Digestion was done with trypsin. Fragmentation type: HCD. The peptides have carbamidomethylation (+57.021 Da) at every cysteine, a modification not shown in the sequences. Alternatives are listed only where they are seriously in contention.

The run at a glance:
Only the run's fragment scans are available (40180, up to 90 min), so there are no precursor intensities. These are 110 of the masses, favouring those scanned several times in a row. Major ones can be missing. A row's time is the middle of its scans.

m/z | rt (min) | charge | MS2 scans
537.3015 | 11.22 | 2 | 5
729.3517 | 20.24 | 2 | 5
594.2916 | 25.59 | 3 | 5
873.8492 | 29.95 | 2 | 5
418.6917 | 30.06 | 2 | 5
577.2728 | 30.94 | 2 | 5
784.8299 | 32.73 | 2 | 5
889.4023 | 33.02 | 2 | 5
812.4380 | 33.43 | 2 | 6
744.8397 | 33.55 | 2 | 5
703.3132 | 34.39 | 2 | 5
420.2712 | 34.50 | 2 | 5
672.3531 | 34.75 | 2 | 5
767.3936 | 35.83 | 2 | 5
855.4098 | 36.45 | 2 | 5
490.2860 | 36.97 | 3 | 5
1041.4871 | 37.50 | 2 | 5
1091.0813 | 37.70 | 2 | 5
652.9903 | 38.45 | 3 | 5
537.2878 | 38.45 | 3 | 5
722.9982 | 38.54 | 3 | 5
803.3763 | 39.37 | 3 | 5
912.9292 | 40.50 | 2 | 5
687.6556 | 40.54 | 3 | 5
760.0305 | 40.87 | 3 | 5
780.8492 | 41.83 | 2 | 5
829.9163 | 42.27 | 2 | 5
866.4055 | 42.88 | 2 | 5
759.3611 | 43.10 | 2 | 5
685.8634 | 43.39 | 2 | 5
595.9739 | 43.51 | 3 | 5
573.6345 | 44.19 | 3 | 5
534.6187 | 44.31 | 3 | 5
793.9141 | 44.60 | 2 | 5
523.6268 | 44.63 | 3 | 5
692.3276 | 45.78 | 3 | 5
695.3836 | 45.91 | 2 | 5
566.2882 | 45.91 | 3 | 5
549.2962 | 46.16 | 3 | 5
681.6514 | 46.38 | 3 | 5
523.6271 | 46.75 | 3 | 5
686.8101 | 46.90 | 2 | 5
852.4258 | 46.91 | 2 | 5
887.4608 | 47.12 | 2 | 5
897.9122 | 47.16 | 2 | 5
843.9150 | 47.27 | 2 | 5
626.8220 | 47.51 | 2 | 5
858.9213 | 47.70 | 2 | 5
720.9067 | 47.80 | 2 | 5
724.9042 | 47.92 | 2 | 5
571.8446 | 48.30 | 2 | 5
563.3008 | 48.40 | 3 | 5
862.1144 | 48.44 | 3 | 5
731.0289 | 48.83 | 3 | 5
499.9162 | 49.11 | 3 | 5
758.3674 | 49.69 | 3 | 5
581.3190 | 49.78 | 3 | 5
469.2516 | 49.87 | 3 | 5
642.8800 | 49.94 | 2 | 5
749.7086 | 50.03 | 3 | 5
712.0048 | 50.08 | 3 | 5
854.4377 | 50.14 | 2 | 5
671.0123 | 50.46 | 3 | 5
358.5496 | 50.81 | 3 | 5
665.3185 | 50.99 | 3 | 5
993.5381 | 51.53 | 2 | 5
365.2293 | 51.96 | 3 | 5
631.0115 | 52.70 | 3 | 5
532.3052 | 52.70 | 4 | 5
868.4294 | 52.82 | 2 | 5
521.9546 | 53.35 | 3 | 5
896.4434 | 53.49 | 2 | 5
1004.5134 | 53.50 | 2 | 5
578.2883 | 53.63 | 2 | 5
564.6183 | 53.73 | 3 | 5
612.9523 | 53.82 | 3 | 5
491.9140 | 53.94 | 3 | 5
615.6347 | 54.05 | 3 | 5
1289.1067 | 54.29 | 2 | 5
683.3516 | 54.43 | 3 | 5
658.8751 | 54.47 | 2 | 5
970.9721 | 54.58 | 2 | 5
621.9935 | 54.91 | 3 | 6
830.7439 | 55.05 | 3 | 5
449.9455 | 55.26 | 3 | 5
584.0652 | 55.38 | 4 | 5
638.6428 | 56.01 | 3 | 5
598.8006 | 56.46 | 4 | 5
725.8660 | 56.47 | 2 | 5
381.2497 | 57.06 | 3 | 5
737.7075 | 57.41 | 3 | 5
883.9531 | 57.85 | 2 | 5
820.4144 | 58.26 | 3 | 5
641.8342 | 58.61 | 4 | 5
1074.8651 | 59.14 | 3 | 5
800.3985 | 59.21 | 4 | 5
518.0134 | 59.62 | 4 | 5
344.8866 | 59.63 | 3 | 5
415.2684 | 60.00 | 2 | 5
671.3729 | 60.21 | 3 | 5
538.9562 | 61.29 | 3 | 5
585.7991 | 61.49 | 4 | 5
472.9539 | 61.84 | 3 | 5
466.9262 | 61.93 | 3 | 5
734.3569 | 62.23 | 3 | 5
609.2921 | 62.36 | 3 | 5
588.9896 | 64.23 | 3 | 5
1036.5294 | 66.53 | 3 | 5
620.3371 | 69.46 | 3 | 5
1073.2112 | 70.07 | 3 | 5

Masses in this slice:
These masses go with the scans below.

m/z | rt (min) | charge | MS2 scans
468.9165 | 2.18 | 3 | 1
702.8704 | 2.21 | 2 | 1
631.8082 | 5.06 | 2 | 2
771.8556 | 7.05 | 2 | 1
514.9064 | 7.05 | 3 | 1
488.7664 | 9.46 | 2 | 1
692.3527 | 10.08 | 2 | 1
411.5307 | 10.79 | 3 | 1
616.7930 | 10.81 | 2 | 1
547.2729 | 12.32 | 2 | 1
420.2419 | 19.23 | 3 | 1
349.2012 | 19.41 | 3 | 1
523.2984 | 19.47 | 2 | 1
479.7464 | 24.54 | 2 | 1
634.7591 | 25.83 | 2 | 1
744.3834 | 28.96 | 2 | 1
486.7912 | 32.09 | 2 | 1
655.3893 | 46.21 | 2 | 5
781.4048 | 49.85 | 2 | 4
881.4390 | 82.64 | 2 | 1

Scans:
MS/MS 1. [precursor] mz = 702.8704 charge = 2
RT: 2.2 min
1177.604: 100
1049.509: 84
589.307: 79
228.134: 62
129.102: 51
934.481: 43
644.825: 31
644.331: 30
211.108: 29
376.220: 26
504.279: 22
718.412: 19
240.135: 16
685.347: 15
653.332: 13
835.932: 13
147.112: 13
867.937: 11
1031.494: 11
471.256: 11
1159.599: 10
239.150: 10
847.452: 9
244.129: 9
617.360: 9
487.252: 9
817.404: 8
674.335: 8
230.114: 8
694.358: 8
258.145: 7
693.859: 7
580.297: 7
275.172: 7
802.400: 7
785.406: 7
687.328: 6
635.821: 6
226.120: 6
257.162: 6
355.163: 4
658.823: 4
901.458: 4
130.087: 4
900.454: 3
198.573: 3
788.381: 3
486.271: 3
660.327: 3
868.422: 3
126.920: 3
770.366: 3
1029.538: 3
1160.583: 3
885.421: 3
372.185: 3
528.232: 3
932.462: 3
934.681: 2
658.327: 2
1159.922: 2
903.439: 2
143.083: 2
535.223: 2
Candidate peptides:
* VQKDSETIQTQK, 99%
Fragment assignments: 129.10 = y1-H2O; 130.09 = y1-NH3; 147.11 = y1; 211.11 = b2-NH3; 228.13 = b2; 230.11 = internal QT; 244.13 = internal KD; 257.16 = y2-H2O; 258.15 = y2-NH3; 275.17 = y2; 372.19 = internal QKD; 376.22 = y3; 471.26 = b4; 486.27 = y4-H2O; 487.25 = y4-NH3; 504.28 = y4; 580.30 = y10-H2O++; 589.31 = y10++; 617.36 = y5; 644.33 = y11-H2O++; 644.83 = y11-NH3++; 653.33 = y11++; 687.33 = b6; 693.86 = precursor-H2O++; 694.36 = precursor-NH3++; 718.41 = y6; 770.37 = b7-H2O; 788.38 = b7; 847.45 = y7; 901.46 = b8; 934.48 = y8; 1031.49 = y9-H2O; 1049.51 = y9; 1159.60 = y10-H2O; 1160.58 = y10-NH3; 1177.60 = y10

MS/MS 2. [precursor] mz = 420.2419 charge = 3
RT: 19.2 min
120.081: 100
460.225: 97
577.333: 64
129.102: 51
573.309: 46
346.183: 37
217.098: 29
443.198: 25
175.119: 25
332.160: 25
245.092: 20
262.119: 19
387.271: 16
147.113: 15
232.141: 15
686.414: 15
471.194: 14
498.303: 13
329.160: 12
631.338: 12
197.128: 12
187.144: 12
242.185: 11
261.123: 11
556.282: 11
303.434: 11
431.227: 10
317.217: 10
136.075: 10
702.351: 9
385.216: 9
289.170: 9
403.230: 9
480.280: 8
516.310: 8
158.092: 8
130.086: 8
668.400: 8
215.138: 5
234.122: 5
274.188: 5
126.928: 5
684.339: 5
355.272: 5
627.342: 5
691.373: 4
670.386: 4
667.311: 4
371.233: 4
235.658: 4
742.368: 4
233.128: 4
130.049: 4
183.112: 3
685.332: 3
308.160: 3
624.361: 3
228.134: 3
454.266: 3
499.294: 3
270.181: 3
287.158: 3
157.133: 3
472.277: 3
Candidate peptides:
* LKLTTELNNGR, 99%
Fragment assignments: 158.09 = y1-NH3; 175.12 = y1; 232.14 = y2; 242.19 = b2; 270.18 = b5-H2O++; 287.16 = y5++; 329.16 = y3-NH3; 346.18 = y3; 355.27 = b3; 443.20 = y4-NH3; 460.23 = y4; 556.28 = y5-NH3; 573.31 = y5; 668.40 = b6-H2O; 684.34 = y6-H2O; 702.35 = y6
Likely also present: FNPYAVK [z=2] - 147.11 = y1; 262.12 = b2; 317.22 = y3; 480.28 = y4; 577.33 = y5; 691.37 = y6

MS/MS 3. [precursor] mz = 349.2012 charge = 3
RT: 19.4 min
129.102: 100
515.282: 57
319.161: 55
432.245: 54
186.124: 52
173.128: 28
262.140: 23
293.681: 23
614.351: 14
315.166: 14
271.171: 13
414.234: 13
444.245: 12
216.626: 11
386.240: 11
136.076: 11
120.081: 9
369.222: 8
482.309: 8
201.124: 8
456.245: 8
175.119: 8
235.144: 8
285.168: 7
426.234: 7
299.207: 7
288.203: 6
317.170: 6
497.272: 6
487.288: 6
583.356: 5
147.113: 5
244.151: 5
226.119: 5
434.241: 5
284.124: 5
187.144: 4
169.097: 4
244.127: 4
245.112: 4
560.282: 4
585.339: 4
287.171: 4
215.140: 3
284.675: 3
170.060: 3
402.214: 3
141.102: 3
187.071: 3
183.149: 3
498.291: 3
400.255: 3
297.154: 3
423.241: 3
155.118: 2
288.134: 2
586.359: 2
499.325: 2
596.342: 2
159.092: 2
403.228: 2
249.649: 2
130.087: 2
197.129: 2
Candidate peptides:
* SLKDAVLGKD, 99%
Fragment assignments: 173.13 = a2; 186.12 = internal GK; 187.07 = internal DA; 201.12 = b2; 216.63 = y4++; 244.13 = y2-H2O; 245.11 = y2-NH3; 262.14 = y2; 299.21 = internal LGK; 315.17 = internal KDA; 319.16 = y3; 414.23 = y4-H2O; 423.24 = y8++; 426.23 = b4-H2O; 432.25 = y4; 444.25 = b4; 487.29 = a5; 497.27 = b5-H2O; 515.28 = b5; 586.36 = a6; 596.34 = b6-H2O; 614.35 = b6

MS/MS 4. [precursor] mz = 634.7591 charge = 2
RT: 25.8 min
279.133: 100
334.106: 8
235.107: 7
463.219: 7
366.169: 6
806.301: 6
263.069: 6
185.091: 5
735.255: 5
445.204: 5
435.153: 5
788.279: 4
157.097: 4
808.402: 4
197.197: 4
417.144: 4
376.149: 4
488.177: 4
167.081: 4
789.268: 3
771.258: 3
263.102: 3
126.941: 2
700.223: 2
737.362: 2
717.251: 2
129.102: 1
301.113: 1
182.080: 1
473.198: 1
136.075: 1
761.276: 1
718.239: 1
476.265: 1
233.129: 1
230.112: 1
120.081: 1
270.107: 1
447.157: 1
Candidate peptides:
* M[Oxidation]DATANDAPSPY, 99%
Fragment assignments: 136.08 = immonium Y; 157.10 = internal PS-CO; 167.08 = internal PS-H2O; 182.08 = y1; 185.09 = internal PS; 263.07 = b2; 270.11 = b3-CH4SO; 279.13 = y2; 301.11 = internal AND; 334.11 = b3; 366.17 = y3; 417.14 = b4-H2O; 435.15 = b4; 445.20 = y4-H2O; 463.22 = y4; 488.18 = b5-H2O; 717.25 = b7-H2O; 718.24 = b7-NH3; 735.26 = b7; 788.28 = b8-H2O; 789.27 = b8-NH3; 806.30 = b8

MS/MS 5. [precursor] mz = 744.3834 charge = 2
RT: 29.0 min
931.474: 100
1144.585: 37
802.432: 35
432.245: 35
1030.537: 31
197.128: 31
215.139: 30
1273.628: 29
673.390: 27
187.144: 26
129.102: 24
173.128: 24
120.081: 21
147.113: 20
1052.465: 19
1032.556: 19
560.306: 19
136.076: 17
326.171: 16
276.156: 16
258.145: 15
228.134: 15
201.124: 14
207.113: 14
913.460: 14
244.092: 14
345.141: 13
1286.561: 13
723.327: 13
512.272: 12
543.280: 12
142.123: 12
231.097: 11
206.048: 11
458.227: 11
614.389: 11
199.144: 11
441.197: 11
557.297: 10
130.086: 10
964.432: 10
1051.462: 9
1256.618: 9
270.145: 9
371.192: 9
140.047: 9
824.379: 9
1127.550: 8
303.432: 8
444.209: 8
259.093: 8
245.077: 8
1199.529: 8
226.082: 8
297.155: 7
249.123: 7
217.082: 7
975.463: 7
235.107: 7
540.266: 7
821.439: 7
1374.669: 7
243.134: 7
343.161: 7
Candidate peptides:
* LTENVEELQGVEK, 99%
Fragment assignments: 129.10 = y1-H2O; 130.09 = y1-NH3; 147.11 = y1; 187.14 = a2; 197.13 = b2-H2O; 215.14 = b2; 226.08 = internal EN-H2O; 231.10 = internal TE; 243.13 = internal EL; 244.09 = internal EN; 258.15 = y2-H2O; 259.09 = internal EE; 276.16 = y2; 326.17 = b3-H2O; 343.16 = internal ENV; 345.14 = internal TEN; 371.19 = internal ELQ; 432.25 = y4; 441.20 = b4-NH3; 444.21 = internal TENV; 458.23 = b4; 540.27 = b5-NH3; 543.28 = y5-NH3; 557.30 = b5; 560.31 = y5; 673.39 = y6; 802.43 = y7; 913.46 = y8-H2O; 931.47 = y8; 1030.54 = y9; 1127.55 = y10-NH3; 1144.59 = y10; 1273.63 = y11; 1374.67 = y12

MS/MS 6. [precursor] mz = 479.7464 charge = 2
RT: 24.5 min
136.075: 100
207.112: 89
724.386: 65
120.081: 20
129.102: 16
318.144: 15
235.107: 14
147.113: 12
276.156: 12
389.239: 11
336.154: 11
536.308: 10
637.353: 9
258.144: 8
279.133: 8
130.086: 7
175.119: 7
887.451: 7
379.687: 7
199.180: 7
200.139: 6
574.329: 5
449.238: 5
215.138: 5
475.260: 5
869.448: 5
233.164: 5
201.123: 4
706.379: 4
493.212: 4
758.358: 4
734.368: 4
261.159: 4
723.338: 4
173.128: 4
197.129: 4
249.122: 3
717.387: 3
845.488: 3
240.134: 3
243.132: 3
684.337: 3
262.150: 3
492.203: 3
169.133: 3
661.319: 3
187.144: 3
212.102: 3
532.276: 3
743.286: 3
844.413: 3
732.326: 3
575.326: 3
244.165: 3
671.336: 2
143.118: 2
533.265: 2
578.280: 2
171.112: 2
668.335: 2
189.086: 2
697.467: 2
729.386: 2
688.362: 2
Candidate peptides:
* AYSTFLEK, 99%
Fragment assignments: 120.08 = immonium F; 129.10 = y1-H2O; 130.09 = y1-NH3; 136.08 = immonium Y; 147.11 = y1; 189.09 = internal ST; 207.11 = a2; 215.14 = internal LE-CO; 233.16 = internal FL-CO; 235.11 = b2; 243.13 = internal LE; 249.12 = internal TF; 258.14 = y2-H2O; 261.16 = internal FL; 276.16 = y2; 318.14 = internal STF-H2O; 336.15 = internal STF; 389.24 = y3; 449.24 = internal STFL; 536.31 = y4; 637.35 = y5; 706.38 = y6-H2O; 724.39 = y6; 887.45 = y7

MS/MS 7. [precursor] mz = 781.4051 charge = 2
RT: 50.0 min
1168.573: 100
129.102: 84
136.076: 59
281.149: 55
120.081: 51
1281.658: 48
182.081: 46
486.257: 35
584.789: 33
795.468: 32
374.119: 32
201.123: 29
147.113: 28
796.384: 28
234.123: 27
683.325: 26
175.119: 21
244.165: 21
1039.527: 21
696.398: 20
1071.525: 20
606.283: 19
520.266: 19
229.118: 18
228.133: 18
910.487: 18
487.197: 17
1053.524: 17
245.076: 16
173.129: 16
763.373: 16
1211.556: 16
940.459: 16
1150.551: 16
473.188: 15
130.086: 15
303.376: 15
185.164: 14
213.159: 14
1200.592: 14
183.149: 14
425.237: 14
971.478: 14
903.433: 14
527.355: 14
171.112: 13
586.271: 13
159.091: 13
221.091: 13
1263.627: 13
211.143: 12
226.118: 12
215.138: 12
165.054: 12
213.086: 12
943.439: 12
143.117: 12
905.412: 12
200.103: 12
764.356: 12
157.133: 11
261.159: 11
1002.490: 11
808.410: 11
Candidate peptides:
* LDKEPIVDEEIVY, 99%
Fragment assignments: 136.08 = immonium Y; 182.08 = y1; 201.12 = a2; 229.12 = b2; 281.15 = y2; 374.12 = internal DEE; 425.24 = internal PIVD; 473.19 = internal VDEE; 486.26 = b4; 520.27 = b9++; 584.79 = b10++; 683.33 = internal PIVDEE; 696.40 = b6; 795.47 = b7; 910.49 = b8; 1039.53 = b9; 1150.55 = b10-H2O; 1168.57 = b10; 1281.66 = b11

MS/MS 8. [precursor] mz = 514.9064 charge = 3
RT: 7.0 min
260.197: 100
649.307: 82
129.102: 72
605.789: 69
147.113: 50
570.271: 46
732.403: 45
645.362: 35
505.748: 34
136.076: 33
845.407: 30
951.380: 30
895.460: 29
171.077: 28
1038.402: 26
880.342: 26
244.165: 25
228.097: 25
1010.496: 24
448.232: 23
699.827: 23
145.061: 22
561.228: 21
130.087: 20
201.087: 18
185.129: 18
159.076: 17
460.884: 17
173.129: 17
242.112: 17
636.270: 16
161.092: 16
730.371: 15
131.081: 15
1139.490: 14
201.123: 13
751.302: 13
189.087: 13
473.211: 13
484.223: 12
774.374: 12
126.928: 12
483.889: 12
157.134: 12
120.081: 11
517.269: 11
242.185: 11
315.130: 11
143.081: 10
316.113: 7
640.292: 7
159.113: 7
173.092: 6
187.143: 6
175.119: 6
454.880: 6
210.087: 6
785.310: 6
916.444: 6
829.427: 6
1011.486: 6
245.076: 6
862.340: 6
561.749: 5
Candidate peptides:
* GSTSAEDYSGGRDIK, 99%
Fragment assignments: 129.10 = y1-H2O; 130.09 = y1-NH3; 131.08 = internal SA-CO; 136.08 = immonium Y; 145.06 = b2; 147.11 = y1; 159.08 = internal SA; 161.09 = internal ST-CO; 171.08 = internal ST-H2O; 173.09 = internal AE-CO; 189.09 = internal ST; 201.09 = internal AE; 228.10 = b3-H2O; 242.19 = y2-H2O; 245.08 = internal ED; 260.20 = y2; 315.13 = b4-H2O; 316.11 = internal AED; 448.23 = y8++; 505.75 = y9++; 561.75 = y10-NH3++; 570.27 = y10++; 605.79 = y11++; 640.29 = y12-H2O++; 645.36 = y6; 649.31 = y12++; 699.83 = y13++; 732.40 = y7; 880.34 = b9-H2O; 895.46 = y8; 1010.50 = y9

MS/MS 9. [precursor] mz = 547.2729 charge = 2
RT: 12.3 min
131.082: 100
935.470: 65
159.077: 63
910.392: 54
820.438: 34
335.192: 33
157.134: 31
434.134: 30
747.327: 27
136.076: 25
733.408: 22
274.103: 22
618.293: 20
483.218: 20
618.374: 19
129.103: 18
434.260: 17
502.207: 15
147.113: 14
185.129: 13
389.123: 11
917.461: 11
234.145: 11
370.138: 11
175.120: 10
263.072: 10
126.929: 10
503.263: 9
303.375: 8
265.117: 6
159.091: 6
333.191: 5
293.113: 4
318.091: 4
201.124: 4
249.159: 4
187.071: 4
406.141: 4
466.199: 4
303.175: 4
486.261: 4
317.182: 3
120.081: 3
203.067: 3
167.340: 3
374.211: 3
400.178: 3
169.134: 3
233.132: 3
Candidate peptides:
* SADSDALVTSK, 99%
Fragment assignments: 129.10 = y1-H2O; 131.08 = a2; 147.11 = y1; 157.13 = internal AL-CO; 159.08 = b2; 185.13 = internal AL; 187.07 = internal AD; 201.12 = internal VT; 203.07 = internal DS; 234.15 = y2; 274.10 = b3; 317.18 = y3-H2O; 318.09 = internal DSD; 335.19 = y3; 434.26 = y4; 618.37 = y6; 733.41 = y7; 820.44 = y8; 917.46 = y9-H2O; 935.47 = y9

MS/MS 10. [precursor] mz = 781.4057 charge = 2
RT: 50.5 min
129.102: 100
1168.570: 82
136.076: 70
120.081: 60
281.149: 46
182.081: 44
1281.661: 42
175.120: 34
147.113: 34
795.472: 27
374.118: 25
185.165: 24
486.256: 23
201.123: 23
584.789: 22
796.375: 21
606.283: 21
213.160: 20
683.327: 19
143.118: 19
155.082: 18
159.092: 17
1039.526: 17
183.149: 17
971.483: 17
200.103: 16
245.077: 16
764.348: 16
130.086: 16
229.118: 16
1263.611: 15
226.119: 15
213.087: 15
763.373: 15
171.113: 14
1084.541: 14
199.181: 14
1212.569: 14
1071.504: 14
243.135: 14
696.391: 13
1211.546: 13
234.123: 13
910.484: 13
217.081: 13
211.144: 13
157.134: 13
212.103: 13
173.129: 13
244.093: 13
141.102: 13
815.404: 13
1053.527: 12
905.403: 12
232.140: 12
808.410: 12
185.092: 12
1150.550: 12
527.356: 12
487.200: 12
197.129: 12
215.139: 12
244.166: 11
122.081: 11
The same precursor as scan 7 and at about the same time. The peaks in common include scan 7's b7, b8, b9, b10, b10++, b11, y1 and y2.
Candidate peptides:
* LDKEPIVDEEIVY, 99%
Fragment assignments: 136.08 = immonium Y; 182.08 = y1; 201.12 = a2; 229.12 = b2; 281.15 = y2; 374.12 = internal DEE; 486.26 = b4; 487.20 = internal DEEI; 584.79 = b10++; 683.33 = internal PIVDEE; 696.39 = b6; 795.47 = b7; 910.48 = b8; 1039.53 = b9; 1150.55 = b10-H2O; 1168.57 = b10; 1281.66 = b11

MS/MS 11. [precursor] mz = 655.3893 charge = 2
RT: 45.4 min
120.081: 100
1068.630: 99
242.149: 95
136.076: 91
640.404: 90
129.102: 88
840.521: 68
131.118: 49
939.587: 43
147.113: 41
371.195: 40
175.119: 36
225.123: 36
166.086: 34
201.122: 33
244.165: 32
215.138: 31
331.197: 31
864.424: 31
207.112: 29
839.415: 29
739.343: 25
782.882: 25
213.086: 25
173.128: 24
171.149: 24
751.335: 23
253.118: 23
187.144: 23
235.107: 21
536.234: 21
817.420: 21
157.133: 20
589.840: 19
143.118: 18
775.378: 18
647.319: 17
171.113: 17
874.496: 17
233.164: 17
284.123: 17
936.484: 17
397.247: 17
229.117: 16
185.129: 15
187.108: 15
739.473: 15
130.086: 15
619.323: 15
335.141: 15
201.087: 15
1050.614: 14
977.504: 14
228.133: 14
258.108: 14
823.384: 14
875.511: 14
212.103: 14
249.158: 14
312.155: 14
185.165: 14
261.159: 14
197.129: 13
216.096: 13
Candidate peptides:
* LQEVTVPLVSPK, 99%
Fragment assignments: 129.10 = y1-H2O; 130.09 = y1-NH3; 147.11 = y1; 225.12 = b2-NH3; 242.15 = b2; 244.17 = y2; 331.20 = y3; 371.20 = b3; 397.25 = internal VTVP; 589.84 = y11-H2O++; 640.40 = y6; 739.47 = y7; 840.52 = y8; 939.59 = y9; 1050.61 = y10-H2O; 1068.63 = y10

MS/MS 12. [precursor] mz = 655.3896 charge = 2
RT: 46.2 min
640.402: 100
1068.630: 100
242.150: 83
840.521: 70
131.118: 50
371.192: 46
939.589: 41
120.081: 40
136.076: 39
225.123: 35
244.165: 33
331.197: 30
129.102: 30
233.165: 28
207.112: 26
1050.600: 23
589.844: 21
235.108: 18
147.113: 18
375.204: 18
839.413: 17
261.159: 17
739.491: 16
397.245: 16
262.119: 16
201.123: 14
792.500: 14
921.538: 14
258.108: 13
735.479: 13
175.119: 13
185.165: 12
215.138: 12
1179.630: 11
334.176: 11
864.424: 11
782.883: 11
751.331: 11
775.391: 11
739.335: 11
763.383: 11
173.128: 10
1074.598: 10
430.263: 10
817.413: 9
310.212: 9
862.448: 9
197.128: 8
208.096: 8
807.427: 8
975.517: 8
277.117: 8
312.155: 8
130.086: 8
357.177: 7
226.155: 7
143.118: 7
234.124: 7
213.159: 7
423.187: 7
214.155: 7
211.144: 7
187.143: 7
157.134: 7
Same precursor as scan 11. Recurring here: scan 11's b3, y1, y2, y3, y6, y8, y9 and y10.
Candidate peptides:
* LQEVTVPLVSPK, 99%
Fragment assignments: 129.10 = y1-H2O; 130.09 = y1-NH3; 147.11 = y1; 173.13 = internal VT-CO; 185.17 = internal LV-CO; 197.13 = internal VP; 201.12 = internal VT; 211.14 = internal PL; 213.16 = internal LV; 214.16 = a2; 225.12 = b2-NH3; 226.16 = y2-H2O; 242.15 = b2; 244.17 = y2; 258.11 = internal QE; 310.21 = internal VPL; 331.20 = y3; 357.18 = internal QEV; 371.19 = b3; 397.25 = internal VTVP; 430.26 = y4; 589.84 = y11-H2O++; 640.40 = y6; 840.52 = y8; 939.59 = y9; 1068.63 = y10

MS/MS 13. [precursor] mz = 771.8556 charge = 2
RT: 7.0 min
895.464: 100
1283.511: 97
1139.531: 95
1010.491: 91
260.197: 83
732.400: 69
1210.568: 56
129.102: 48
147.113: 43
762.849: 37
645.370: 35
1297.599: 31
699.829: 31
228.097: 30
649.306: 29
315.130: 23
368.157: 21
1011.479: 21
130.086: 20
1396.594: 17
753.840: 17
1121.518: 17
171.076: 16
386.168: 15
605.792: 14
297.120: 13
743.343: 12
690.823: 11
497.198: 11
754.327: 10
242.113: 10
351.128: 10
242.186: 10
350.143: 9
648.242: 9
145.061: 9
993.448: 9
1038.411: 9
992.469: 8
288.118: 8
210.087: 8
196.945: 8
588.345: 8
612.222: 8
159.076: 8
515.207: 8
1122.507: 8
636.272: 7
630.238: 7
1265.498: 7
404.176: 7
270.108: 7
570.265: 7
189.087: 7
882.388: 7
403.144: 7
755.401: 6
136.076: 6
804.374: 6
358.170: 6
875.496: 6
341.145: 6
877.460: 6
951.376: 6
The same neutral mass as scan 8, at another charge and at about the same time. Shared peaks include scan 8's y6, y7, y8, y9, y10++, y11++, y12++ and y13++.
Candidate peptides:
* GSTSAEDYSGGRDIK, 99%
Fragment assignments: 129.10 = y1-H2O; 130.09 = y1-NH3; 136.08 = immonium Y; 145.06 = b2; 147.11 = y1; 159.08 = internal SA; 171.08 = internal ST-H2O; 189.09 = internal ST; 228.10 = b3-H2O; 242.19 = y2-H2O; 260.20 = y2; 270.11 = internal SAE-H2O; 288.12 = internal SAE; 315.13 = b4-H2O; 386.17 = b5-H2O; 403.14 = internal SAED; 404.18 = b5; 515.21 = b6-H2O; 570.27 = y10++; 588.35 = y5; 605.79 = y11++; 630.24 = b7-H2O; 645.37 = y6; 648.24 = b7; 649.31 = y12++; 690.82 = y13-H2O++; 699.83 = y13++; 732.40 = y7; 743.34 = y14++; 762.85 = precursor-H2O++; 877.46 = y8-H2O; 895.46 = y8; 1010.49 = y9; 1121.52 = y10-H2O; 1122.51 = y10-NH3; 1139.53 = y10; 1210.57 = y11; 1265.50 = b13-H2O; 1283.51 = b13; 1297.60 = y12; 1396.59 = b14

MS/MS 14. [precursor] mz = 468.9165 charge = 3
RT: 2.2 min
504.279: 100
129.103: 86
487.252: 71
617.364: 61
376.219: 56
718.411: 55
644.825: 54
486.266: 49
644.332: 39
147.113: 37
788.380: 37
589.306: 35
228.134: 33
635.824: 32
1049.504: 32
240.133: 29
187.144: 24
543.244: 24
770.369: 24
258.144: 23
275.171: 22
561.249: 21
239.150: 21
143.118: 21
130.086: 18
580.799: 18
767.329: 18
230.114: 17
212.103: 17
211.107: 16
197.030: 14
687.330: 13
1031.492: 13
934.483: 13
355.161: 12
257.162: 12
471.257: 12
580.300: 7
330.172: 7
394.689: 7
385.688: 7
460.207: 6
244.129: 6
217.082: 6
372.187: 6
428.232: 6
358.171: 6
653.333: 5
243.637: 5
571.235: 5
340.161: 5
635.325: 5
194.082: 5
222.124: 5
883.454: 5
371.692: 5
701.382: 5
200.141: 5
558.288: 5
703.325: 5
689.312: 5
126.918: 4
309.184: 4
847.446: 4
The same neutral mass as scan 1, in a different charge state and at about the same time. Shared peaks include scan 1's y4, y5, y6, y7, y8, y9, y10++ and y11++.
Candidate peptides:
* VQKDSETIQTQK, 99%
Fragment assignments: 129.10 = y1-H2O; 130.09 = y1-NH3; 147.11 = y1; 200.14 = a2; 211.11 = b2-NH3; 212.10 = internal QT-H2O; 217.08 = internal SE; 228.13 = b2; 230.11 = internal QT; 243.64 = y4-H2O++; 244.13 = y4-NH3++; 257.16 = y2-H2O; 258.14 = y2-NH3; 275.17 = y2; 309.18 = y5++; 340.16 = internal QTQ-H2O; 358.17 = internal QTQ; 372.19 = internal QKD; 376.22 = y3; 385.69 = b7-H2O++; 394.69 = b7++; 460.21 = internal KDSE; 471.26 = b4; 486.27 = y4-H2O; 487.25 = y4-NH3; 504.28 = y4; 558.29 = b5; 580.30 = y10-H2O++; 580.80 = y10-NH3++; 589.31 = y10++; 617.36 = y5; 644.33 = y11-H2O++; 644.83 = y11-NH3++; 653.33 = y11++; 687.33 = b6; 701.38 = y6-NH3; 718.41 = y6; 770.37 = b7-H2O; 788.38 = b7; 847.45 = y7; 883.45 = b8-H2O; 934.48 = y8; 1031.49 = y9-H2O; 1049.50 = y9

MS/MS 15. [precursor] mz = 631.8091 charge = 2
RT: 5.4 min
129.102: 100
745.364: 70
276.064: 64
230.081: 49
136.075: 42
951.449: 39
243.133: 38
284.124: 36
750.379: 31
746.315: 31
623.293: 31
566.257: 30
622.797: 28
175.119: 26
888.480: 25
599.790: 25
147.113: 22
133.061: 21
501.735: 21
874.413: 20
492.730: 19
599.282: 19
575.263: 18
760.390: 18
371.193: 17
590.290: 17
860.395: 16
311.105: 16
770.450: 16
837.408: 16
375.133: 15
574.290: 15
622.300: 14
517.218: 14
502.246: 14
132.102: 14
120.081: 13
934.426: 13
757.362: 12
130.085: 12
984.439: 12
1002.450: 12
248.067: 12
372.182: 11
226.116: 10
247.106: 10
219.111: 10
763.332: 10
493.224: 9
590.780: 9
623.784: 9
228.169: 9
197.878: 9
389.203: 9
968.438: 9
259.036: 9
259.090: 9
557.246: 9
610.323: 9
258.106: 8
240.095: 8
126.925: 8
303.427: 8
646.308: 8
Candidate peptides:
* DCVKNEKQEL, 99%
Fragment assignments: 132.10 = y1; 243.13 = y2-H2O; 248.07 = a2; 276.06 = b2; 371.19 = y3-H2O; 372.18 = y3-NH3; 375.13 = b3; 389.20 = y3; 492.73 = b8-H2O++; 493.22 = b8-NH3++; 501.74 = b8++; 502.25 = internal CVKN; 557.25 = b9-H2O++; 566.26 = b9++; 574.29 = y9++; 622.80 = precursor-H2O++; 623.29 = precursor-NH3++; 746.32 = b6; 760.39 = y6; 874.41 = b7; 888.48 = y7; 984.44 = b8-H2O; 1002.45 = b8

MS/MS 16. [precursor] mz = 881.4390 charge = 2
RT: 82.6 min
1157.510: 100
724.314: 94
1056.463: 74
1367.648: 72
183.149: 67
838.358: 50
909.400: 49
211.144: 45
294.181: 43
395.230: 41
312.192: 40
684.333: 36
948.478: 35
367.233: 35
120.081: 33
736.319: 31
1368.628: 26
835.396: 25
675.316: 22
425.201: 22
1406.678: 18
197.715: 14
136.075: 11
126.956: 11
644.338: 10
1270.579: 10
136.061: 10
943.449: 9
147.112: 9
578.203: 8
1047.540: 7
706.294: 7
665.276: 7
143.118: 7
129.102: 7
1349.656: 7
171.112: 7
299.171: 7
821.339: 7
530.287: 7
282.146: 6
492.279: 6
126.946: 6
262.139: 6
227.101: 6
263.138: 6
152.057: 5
Candidate peptides:
* [Gln->pyro-Glu]-QGLLPLTFANPSDYDK, 99%
Fragment assignments: 120.08 = immonium F; 129.10 = y1-H2O; 136.08 = immonium Y; 143.12 = internal GL-CO; 147.11 = y1; 171.11 = internal GL; 183.15 = internal LP-CO; 211.14 = internal LP; 262.14 = y2; 282.15 = b3; 294.18 = internal PLT-H2O; 312.19 = internal PLT; 367.23 = a4; 395.23 = b4; 425.20 = y3; 492.28 = b5; 644.34 = internal PLTFAN; 675.32 = y12-H2O++; 684.33 = y12++; 706.29 = y6-H2O; 724.31 = y6; 821.34 = y7-NH3; 838.36 = y7; 909.40 = y8; 1056.46 = y9; 1157.51 = y10; 1270.58 = y11; 1349.66 = y12-H2O; 1367.65 = y12

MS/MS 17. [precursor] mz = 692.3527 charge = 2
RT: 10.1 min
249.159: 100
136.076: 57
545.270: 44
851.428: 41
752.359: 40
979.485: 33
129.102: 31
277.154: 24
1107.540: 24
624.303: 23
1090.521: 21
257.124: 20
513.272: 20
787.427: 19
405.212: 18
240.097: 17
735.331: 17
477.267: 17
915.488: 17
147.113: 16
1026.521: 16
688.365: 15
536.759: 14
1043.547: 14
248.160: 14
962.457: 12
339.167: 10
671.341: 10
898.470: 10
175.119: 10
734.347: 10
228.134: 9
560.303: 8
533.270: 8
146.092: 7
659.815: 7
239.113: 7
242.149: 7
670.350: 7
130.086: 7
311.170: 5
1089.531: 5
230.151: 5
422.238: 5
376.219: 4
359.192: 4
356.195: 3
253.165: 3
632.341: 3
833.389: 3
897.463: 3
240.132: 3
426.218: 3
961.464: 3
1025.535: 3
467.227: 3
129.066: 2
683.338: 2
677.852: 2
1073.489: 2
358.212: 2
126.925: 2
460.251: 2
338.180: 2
Candidate peptides:
* YIQQVQM[Oxidation]TQTK, 99%
Fragment assignments: 129.10 = y1-H2O; 130.09 = y1-NH3; 136.08 = immonium Y; 147.11 = y1; 228.13 = internal QV; 230.15 = y2-H2O; 242.15 = internal IQ; 248.16 = y2; 249.16 = a2; 257.12 = internal QQ; 277.15 = b2; 356.20 = internal QQV; 358.21 = y3-H2O; 359.19 = y3-NH3; 376.22 = y3; 405.21 = b3; 426.22 = y7++; 477.27 = y4; 533.27 = b4; 545.27 = y9-H2O++; 560.30 = y5-CH4SO; 624.30 = y5; 632.34 = b5; 683.34 = precursor-H2O++; 688.37 = y6-CH4SO; 734.35 = y6-H2O; 735.33 = y6-NH3; 752.36 = y6; 787.43 = y7-CH4SO; 851.43 = y7; 915.49 = y8-CH4SO; 962.46 = y8-NH3; 979.49 = y8; 1043.55 = y9-CH4SO; 1089.53 = y9-H2O; 1090.52 = y9-NH3; 1107.54 = y9

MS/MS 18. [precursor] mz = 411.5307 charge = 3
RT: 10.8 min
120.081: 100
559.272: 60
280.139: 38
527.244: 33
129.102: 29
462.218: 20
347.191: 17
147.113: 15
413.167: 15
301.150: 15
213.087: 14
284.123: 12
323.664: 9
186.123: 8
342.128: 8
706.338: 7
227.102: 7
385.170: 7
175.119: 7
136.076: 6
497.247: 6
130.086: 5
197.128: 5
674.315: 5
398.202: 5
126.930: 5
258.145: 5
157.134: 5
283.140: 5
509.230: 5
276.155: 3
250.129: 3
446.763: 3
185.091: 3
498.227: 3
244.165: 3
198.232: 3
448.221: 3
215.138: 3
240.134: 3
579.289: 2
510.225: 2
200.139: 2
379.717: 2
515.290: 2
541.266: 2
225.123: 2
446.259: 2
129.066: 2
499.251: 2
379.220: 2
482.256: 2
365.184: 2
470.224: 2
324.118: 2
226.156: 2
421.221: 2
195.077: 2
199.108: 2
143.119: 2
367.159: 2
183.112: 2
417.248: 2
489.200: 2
Candidate peptides:
* GKDPEFPDAEK, 99%
Fragment assignments: 120.08 = immonium F; 129.10 = y1-H2O; 130.09 = y1-NH3; 147.11 = y1; 185.09 = internal DP-CO; 186.12 = b2; 199.11 = internal PE-CO; 213.09 = internal DP; 227.10 = internal PE; 258.15 = y2-H2O; 276.16 = y2; 280.14 = y5++; 283.14 = b3-H2O; 284.12 = b3-NH3; 301.15 = b3; 324.12 = internal DPE-H2O; 342.13 = internal DPE; 347.19 = y3; 398.20 = b4; 413.17 = internal PDAE; 462.22 = y4; 470.22 = internal KDPE; 489.20 = internal DPEF; 499.25 = a5; 509.23 = b5-H2O; 527.24 = b5; 541.27 = y5-H2O; 559.27 = y5; 674.32 = b6; 706.34 = y6

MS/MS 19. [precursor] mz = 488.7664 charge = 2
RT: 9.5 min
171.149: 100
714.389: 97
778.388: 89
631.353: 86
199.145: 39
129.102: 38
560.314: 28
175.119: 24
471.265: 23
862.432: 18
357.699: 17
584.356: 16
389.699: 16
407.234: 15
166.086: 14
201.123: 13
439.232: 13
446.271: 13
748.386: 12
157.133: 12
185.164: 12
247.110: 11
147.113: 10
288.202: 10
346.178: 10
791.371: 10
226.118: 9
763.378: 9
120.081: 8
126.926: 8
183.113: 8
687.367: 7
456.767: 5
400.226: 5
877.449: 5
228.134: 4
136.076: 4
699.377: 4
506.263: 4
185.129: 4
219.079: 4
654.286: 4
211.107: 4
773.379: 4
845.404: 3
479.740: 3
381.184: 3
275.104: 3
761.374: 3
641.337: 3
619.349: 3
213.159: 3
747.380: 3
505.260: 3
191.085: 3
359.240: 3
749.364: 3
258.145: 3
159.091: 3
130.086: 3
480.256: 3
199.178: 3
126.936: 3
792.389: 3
Candidate peptides:
* VVM[Oxidation]ANSAIR, 99%
Fragment assignments: 157.13 = internal AI-CO; 171.15 = a2; 175.12 = y1; 185.13 = internal AI; 191.09 = internal M[Oxidation]A-CO; 199.15 = b2; 219.08 = internal M[Oxidation]A; 247.11 = internal VM[Oxidation]; 288.20 = y2; 346.18 = b3; 357.70 = y7-CH4SO++; 359.24 = y3; 381.18 = y7-NH3++; 389.70 = y7++; 407.23 = y8-CH4SO++; 439.23 = y8++; 446.27 = y4; 456.77 = precursor-CH4SO++; 480.26 = precursor-NH3++; 560.31 = y5; 631.35 = y6; 714.39 = y7-CH4SO; 761.37 = y7-NH3; 778.39 = y7; 877.45 = y8

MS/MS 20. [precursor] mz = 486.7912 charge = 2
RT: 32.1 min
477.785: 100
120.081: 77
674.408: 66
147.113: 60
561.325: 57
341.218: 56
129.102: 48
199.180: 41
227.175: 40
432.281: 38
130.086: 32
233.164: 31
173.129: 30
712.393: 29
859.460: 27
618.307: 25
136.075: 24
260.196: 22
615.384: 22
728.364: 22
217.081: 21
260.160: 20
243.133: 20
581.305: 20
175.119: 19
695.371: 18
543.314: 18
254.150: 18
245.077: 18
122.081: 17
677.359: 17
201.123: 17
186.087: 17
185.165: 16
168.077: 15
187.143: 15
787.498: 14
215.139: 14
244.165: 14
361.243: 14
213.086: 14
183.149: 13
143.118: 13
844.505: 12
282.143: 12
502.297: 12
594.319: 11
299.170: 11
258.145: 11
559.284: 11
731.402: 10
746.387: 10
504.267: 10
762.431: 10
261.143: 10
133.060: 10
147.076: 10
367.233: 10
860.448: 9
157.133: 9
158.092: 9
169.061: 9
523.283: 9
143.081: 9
Candidate peptides:
* QGILEATLK, 99%
Fragment assignments: 129.10 = y1-H2O; 130.09 = y1-NH3; 147.11 = y1; 158.09 = a2; 168.08 = b2-H2O; 169.06 = b2-NH3; 186.09 = b2; 260.20 = y2; 282.14 = b3-NH3; 299.17 = b3; 361.24 = y3; 432.28 = y4; 477.79 = precursor-H2O++; 523.28 = b5-H2O; 543.31 = y5-H2O; 561.33 = y5; 594.32 = b6-H2O; 674.41 = y6; 695.37 = b7-H2O; 787.50 = y7; 844.51 = y8

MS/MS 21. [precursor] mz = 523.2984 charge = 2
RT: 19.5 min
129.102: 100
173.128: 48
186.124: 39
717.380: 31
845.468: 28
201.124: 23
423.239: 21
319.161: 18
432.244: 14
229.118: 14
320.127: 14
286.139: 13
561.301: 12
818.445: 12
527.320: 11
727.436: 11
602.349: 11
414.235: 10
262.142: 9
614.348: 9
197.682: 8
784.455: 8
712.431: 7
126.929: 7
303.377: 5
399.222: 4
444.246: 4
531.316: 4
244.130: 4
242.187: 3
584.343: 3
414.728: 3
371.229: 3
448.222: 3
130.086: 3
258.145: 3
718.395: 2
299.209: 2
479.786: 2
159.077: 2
Same neutral mass as scan 3, in a different charge state and at about the same time. Shared peaks include scan 3's b2, b4, b6, y2, y3, y4 and y8++.
Candidate peptides:
* SLKDAVLGKD, 99%
Fragment assignments: 173.13 = a2; 186.12 = internal GK; 201.12 = b2; 242.19 = internal LK; 244.13 = y2-H2O; 258.15 = b5++; 262.14 = y2; 286.14 = internal DAV; 299.21 = internal LGK; 319.16 = y3; 399.22 = internal DAVL; 414.24 = y4-H2O; 414.73 = y8-NH3++; 423.24 = y8++; 432.24 = y4; 444.25 = b4; 479.79 = y9++; 531.32 = y5; 584.34 = y6-H2O; 602.35 = y6; 614.35 = b6; 717.38 = y7; 727.44 = b7; 784.46 = b8; 845.47 = y8

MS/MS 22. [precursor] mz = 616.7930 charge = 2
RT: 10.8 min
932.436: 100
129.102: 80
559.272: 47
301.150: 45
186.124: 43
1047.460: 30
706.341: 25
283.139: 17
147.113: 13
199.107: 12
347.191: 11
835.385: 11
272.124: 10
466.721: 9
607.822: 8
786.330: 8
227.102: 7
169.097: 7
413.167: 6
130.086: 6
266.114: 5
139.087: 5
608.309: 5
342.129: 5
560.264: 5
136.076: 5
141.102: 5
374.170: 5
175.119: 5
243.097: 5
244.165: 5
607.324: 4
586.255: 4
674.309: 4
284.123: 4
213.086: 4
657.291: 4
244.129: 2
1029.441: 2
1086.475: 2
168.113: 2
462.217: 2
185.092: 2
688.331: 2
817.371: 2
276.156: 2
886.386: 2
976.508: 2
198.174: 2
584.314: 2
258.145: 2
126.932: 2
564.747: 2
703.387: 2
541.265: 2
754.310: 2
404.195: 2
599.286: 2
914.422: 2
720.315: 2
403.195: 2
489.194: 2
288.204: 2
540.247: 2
Same neutral mass as scan 18, at another charge and at about the same time. The peaks in common include scan 18's b3, b6, y1, y2, y3, y4, y5 and y6.
Candidate peptides:
* GKDPEFPDAEK, 99%
Fragment assignments: 129.10 = y1-H2O; 130.09 = y1-NH3; 147.11 = y1; 168.11 = b2-H2O; 169.10 = b2-NH3; 185.09 = internal DP-CO; 186.12 = b2; 199.11 = internal PE-CO; 213.09 = internal DP; 227.10 = internal PE; 244.13 = internal KD; 258.15 = y2-H2O; 276.16 = y2; 283.14 = b3-H2O; 284.12 = b3-NH3; 301.15 = b3; 342.13 = internal DPE; 347.19 = y3; 374.17 = internal PEF; 413.17 = internal PDAE; 462.22 = y4; 466.72 = y8++; 489.19 = internal DPEF; 541.27 = y5-H2O; 559.27 = y5; 657.29 = b6-NH3; 674.31 = b6; 688.33 = y6-H2O; 706.34 = y6; 817.37 = y7-H2O; 835.39 = y7; 886.39 = b8; 914.42 = y8-H2O; 932.44 = y8; 1029.44 = y9-H2O; 1047.46 = y9; 1086.48 = b10

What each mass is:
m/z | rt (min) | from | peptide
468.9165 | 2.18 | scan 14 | VQKDSETIQTQK
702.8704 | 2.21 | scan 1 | VQKDSETIQTQK
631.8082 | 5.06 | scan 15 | DCVKNEKQEL
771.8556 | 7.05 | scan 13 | GSTSAEDYSGGRDIK
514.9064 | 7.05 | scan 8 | GSTSAEDYSGGRDIK
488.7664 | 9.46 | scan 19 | VVM[Oxidation]ANSAIR
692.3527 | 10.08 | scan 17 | YIQQVQM[Oxidation]TQTK
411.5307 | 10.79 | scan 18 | GKDPEFPDAEK
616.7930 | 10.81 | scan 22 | GKDPEFPDAEK
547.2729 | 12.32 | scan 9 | SADSDALVTSK
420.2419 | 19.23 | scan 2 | LKLTTELNNGR
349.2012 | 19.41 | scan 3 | SLKDAVLGKD
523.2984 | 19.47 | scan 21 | SLKDAVLGKD
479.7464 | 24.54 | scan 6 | AYSTFLEK
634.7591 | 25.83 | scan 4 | M[Oxidation]DATANDAPSPY
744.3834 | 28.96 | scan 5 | LTENVEELQGVEK
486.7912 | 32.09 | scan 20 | QGILEATLK
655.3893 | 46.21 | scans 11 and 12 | LQEVTVPLVSPK
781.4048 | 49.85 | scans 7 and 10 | LDKEPIVDEEIVY
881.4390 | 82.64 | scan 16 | [Gln->pyro-Glu]-QGLLPLTFANPSDYDK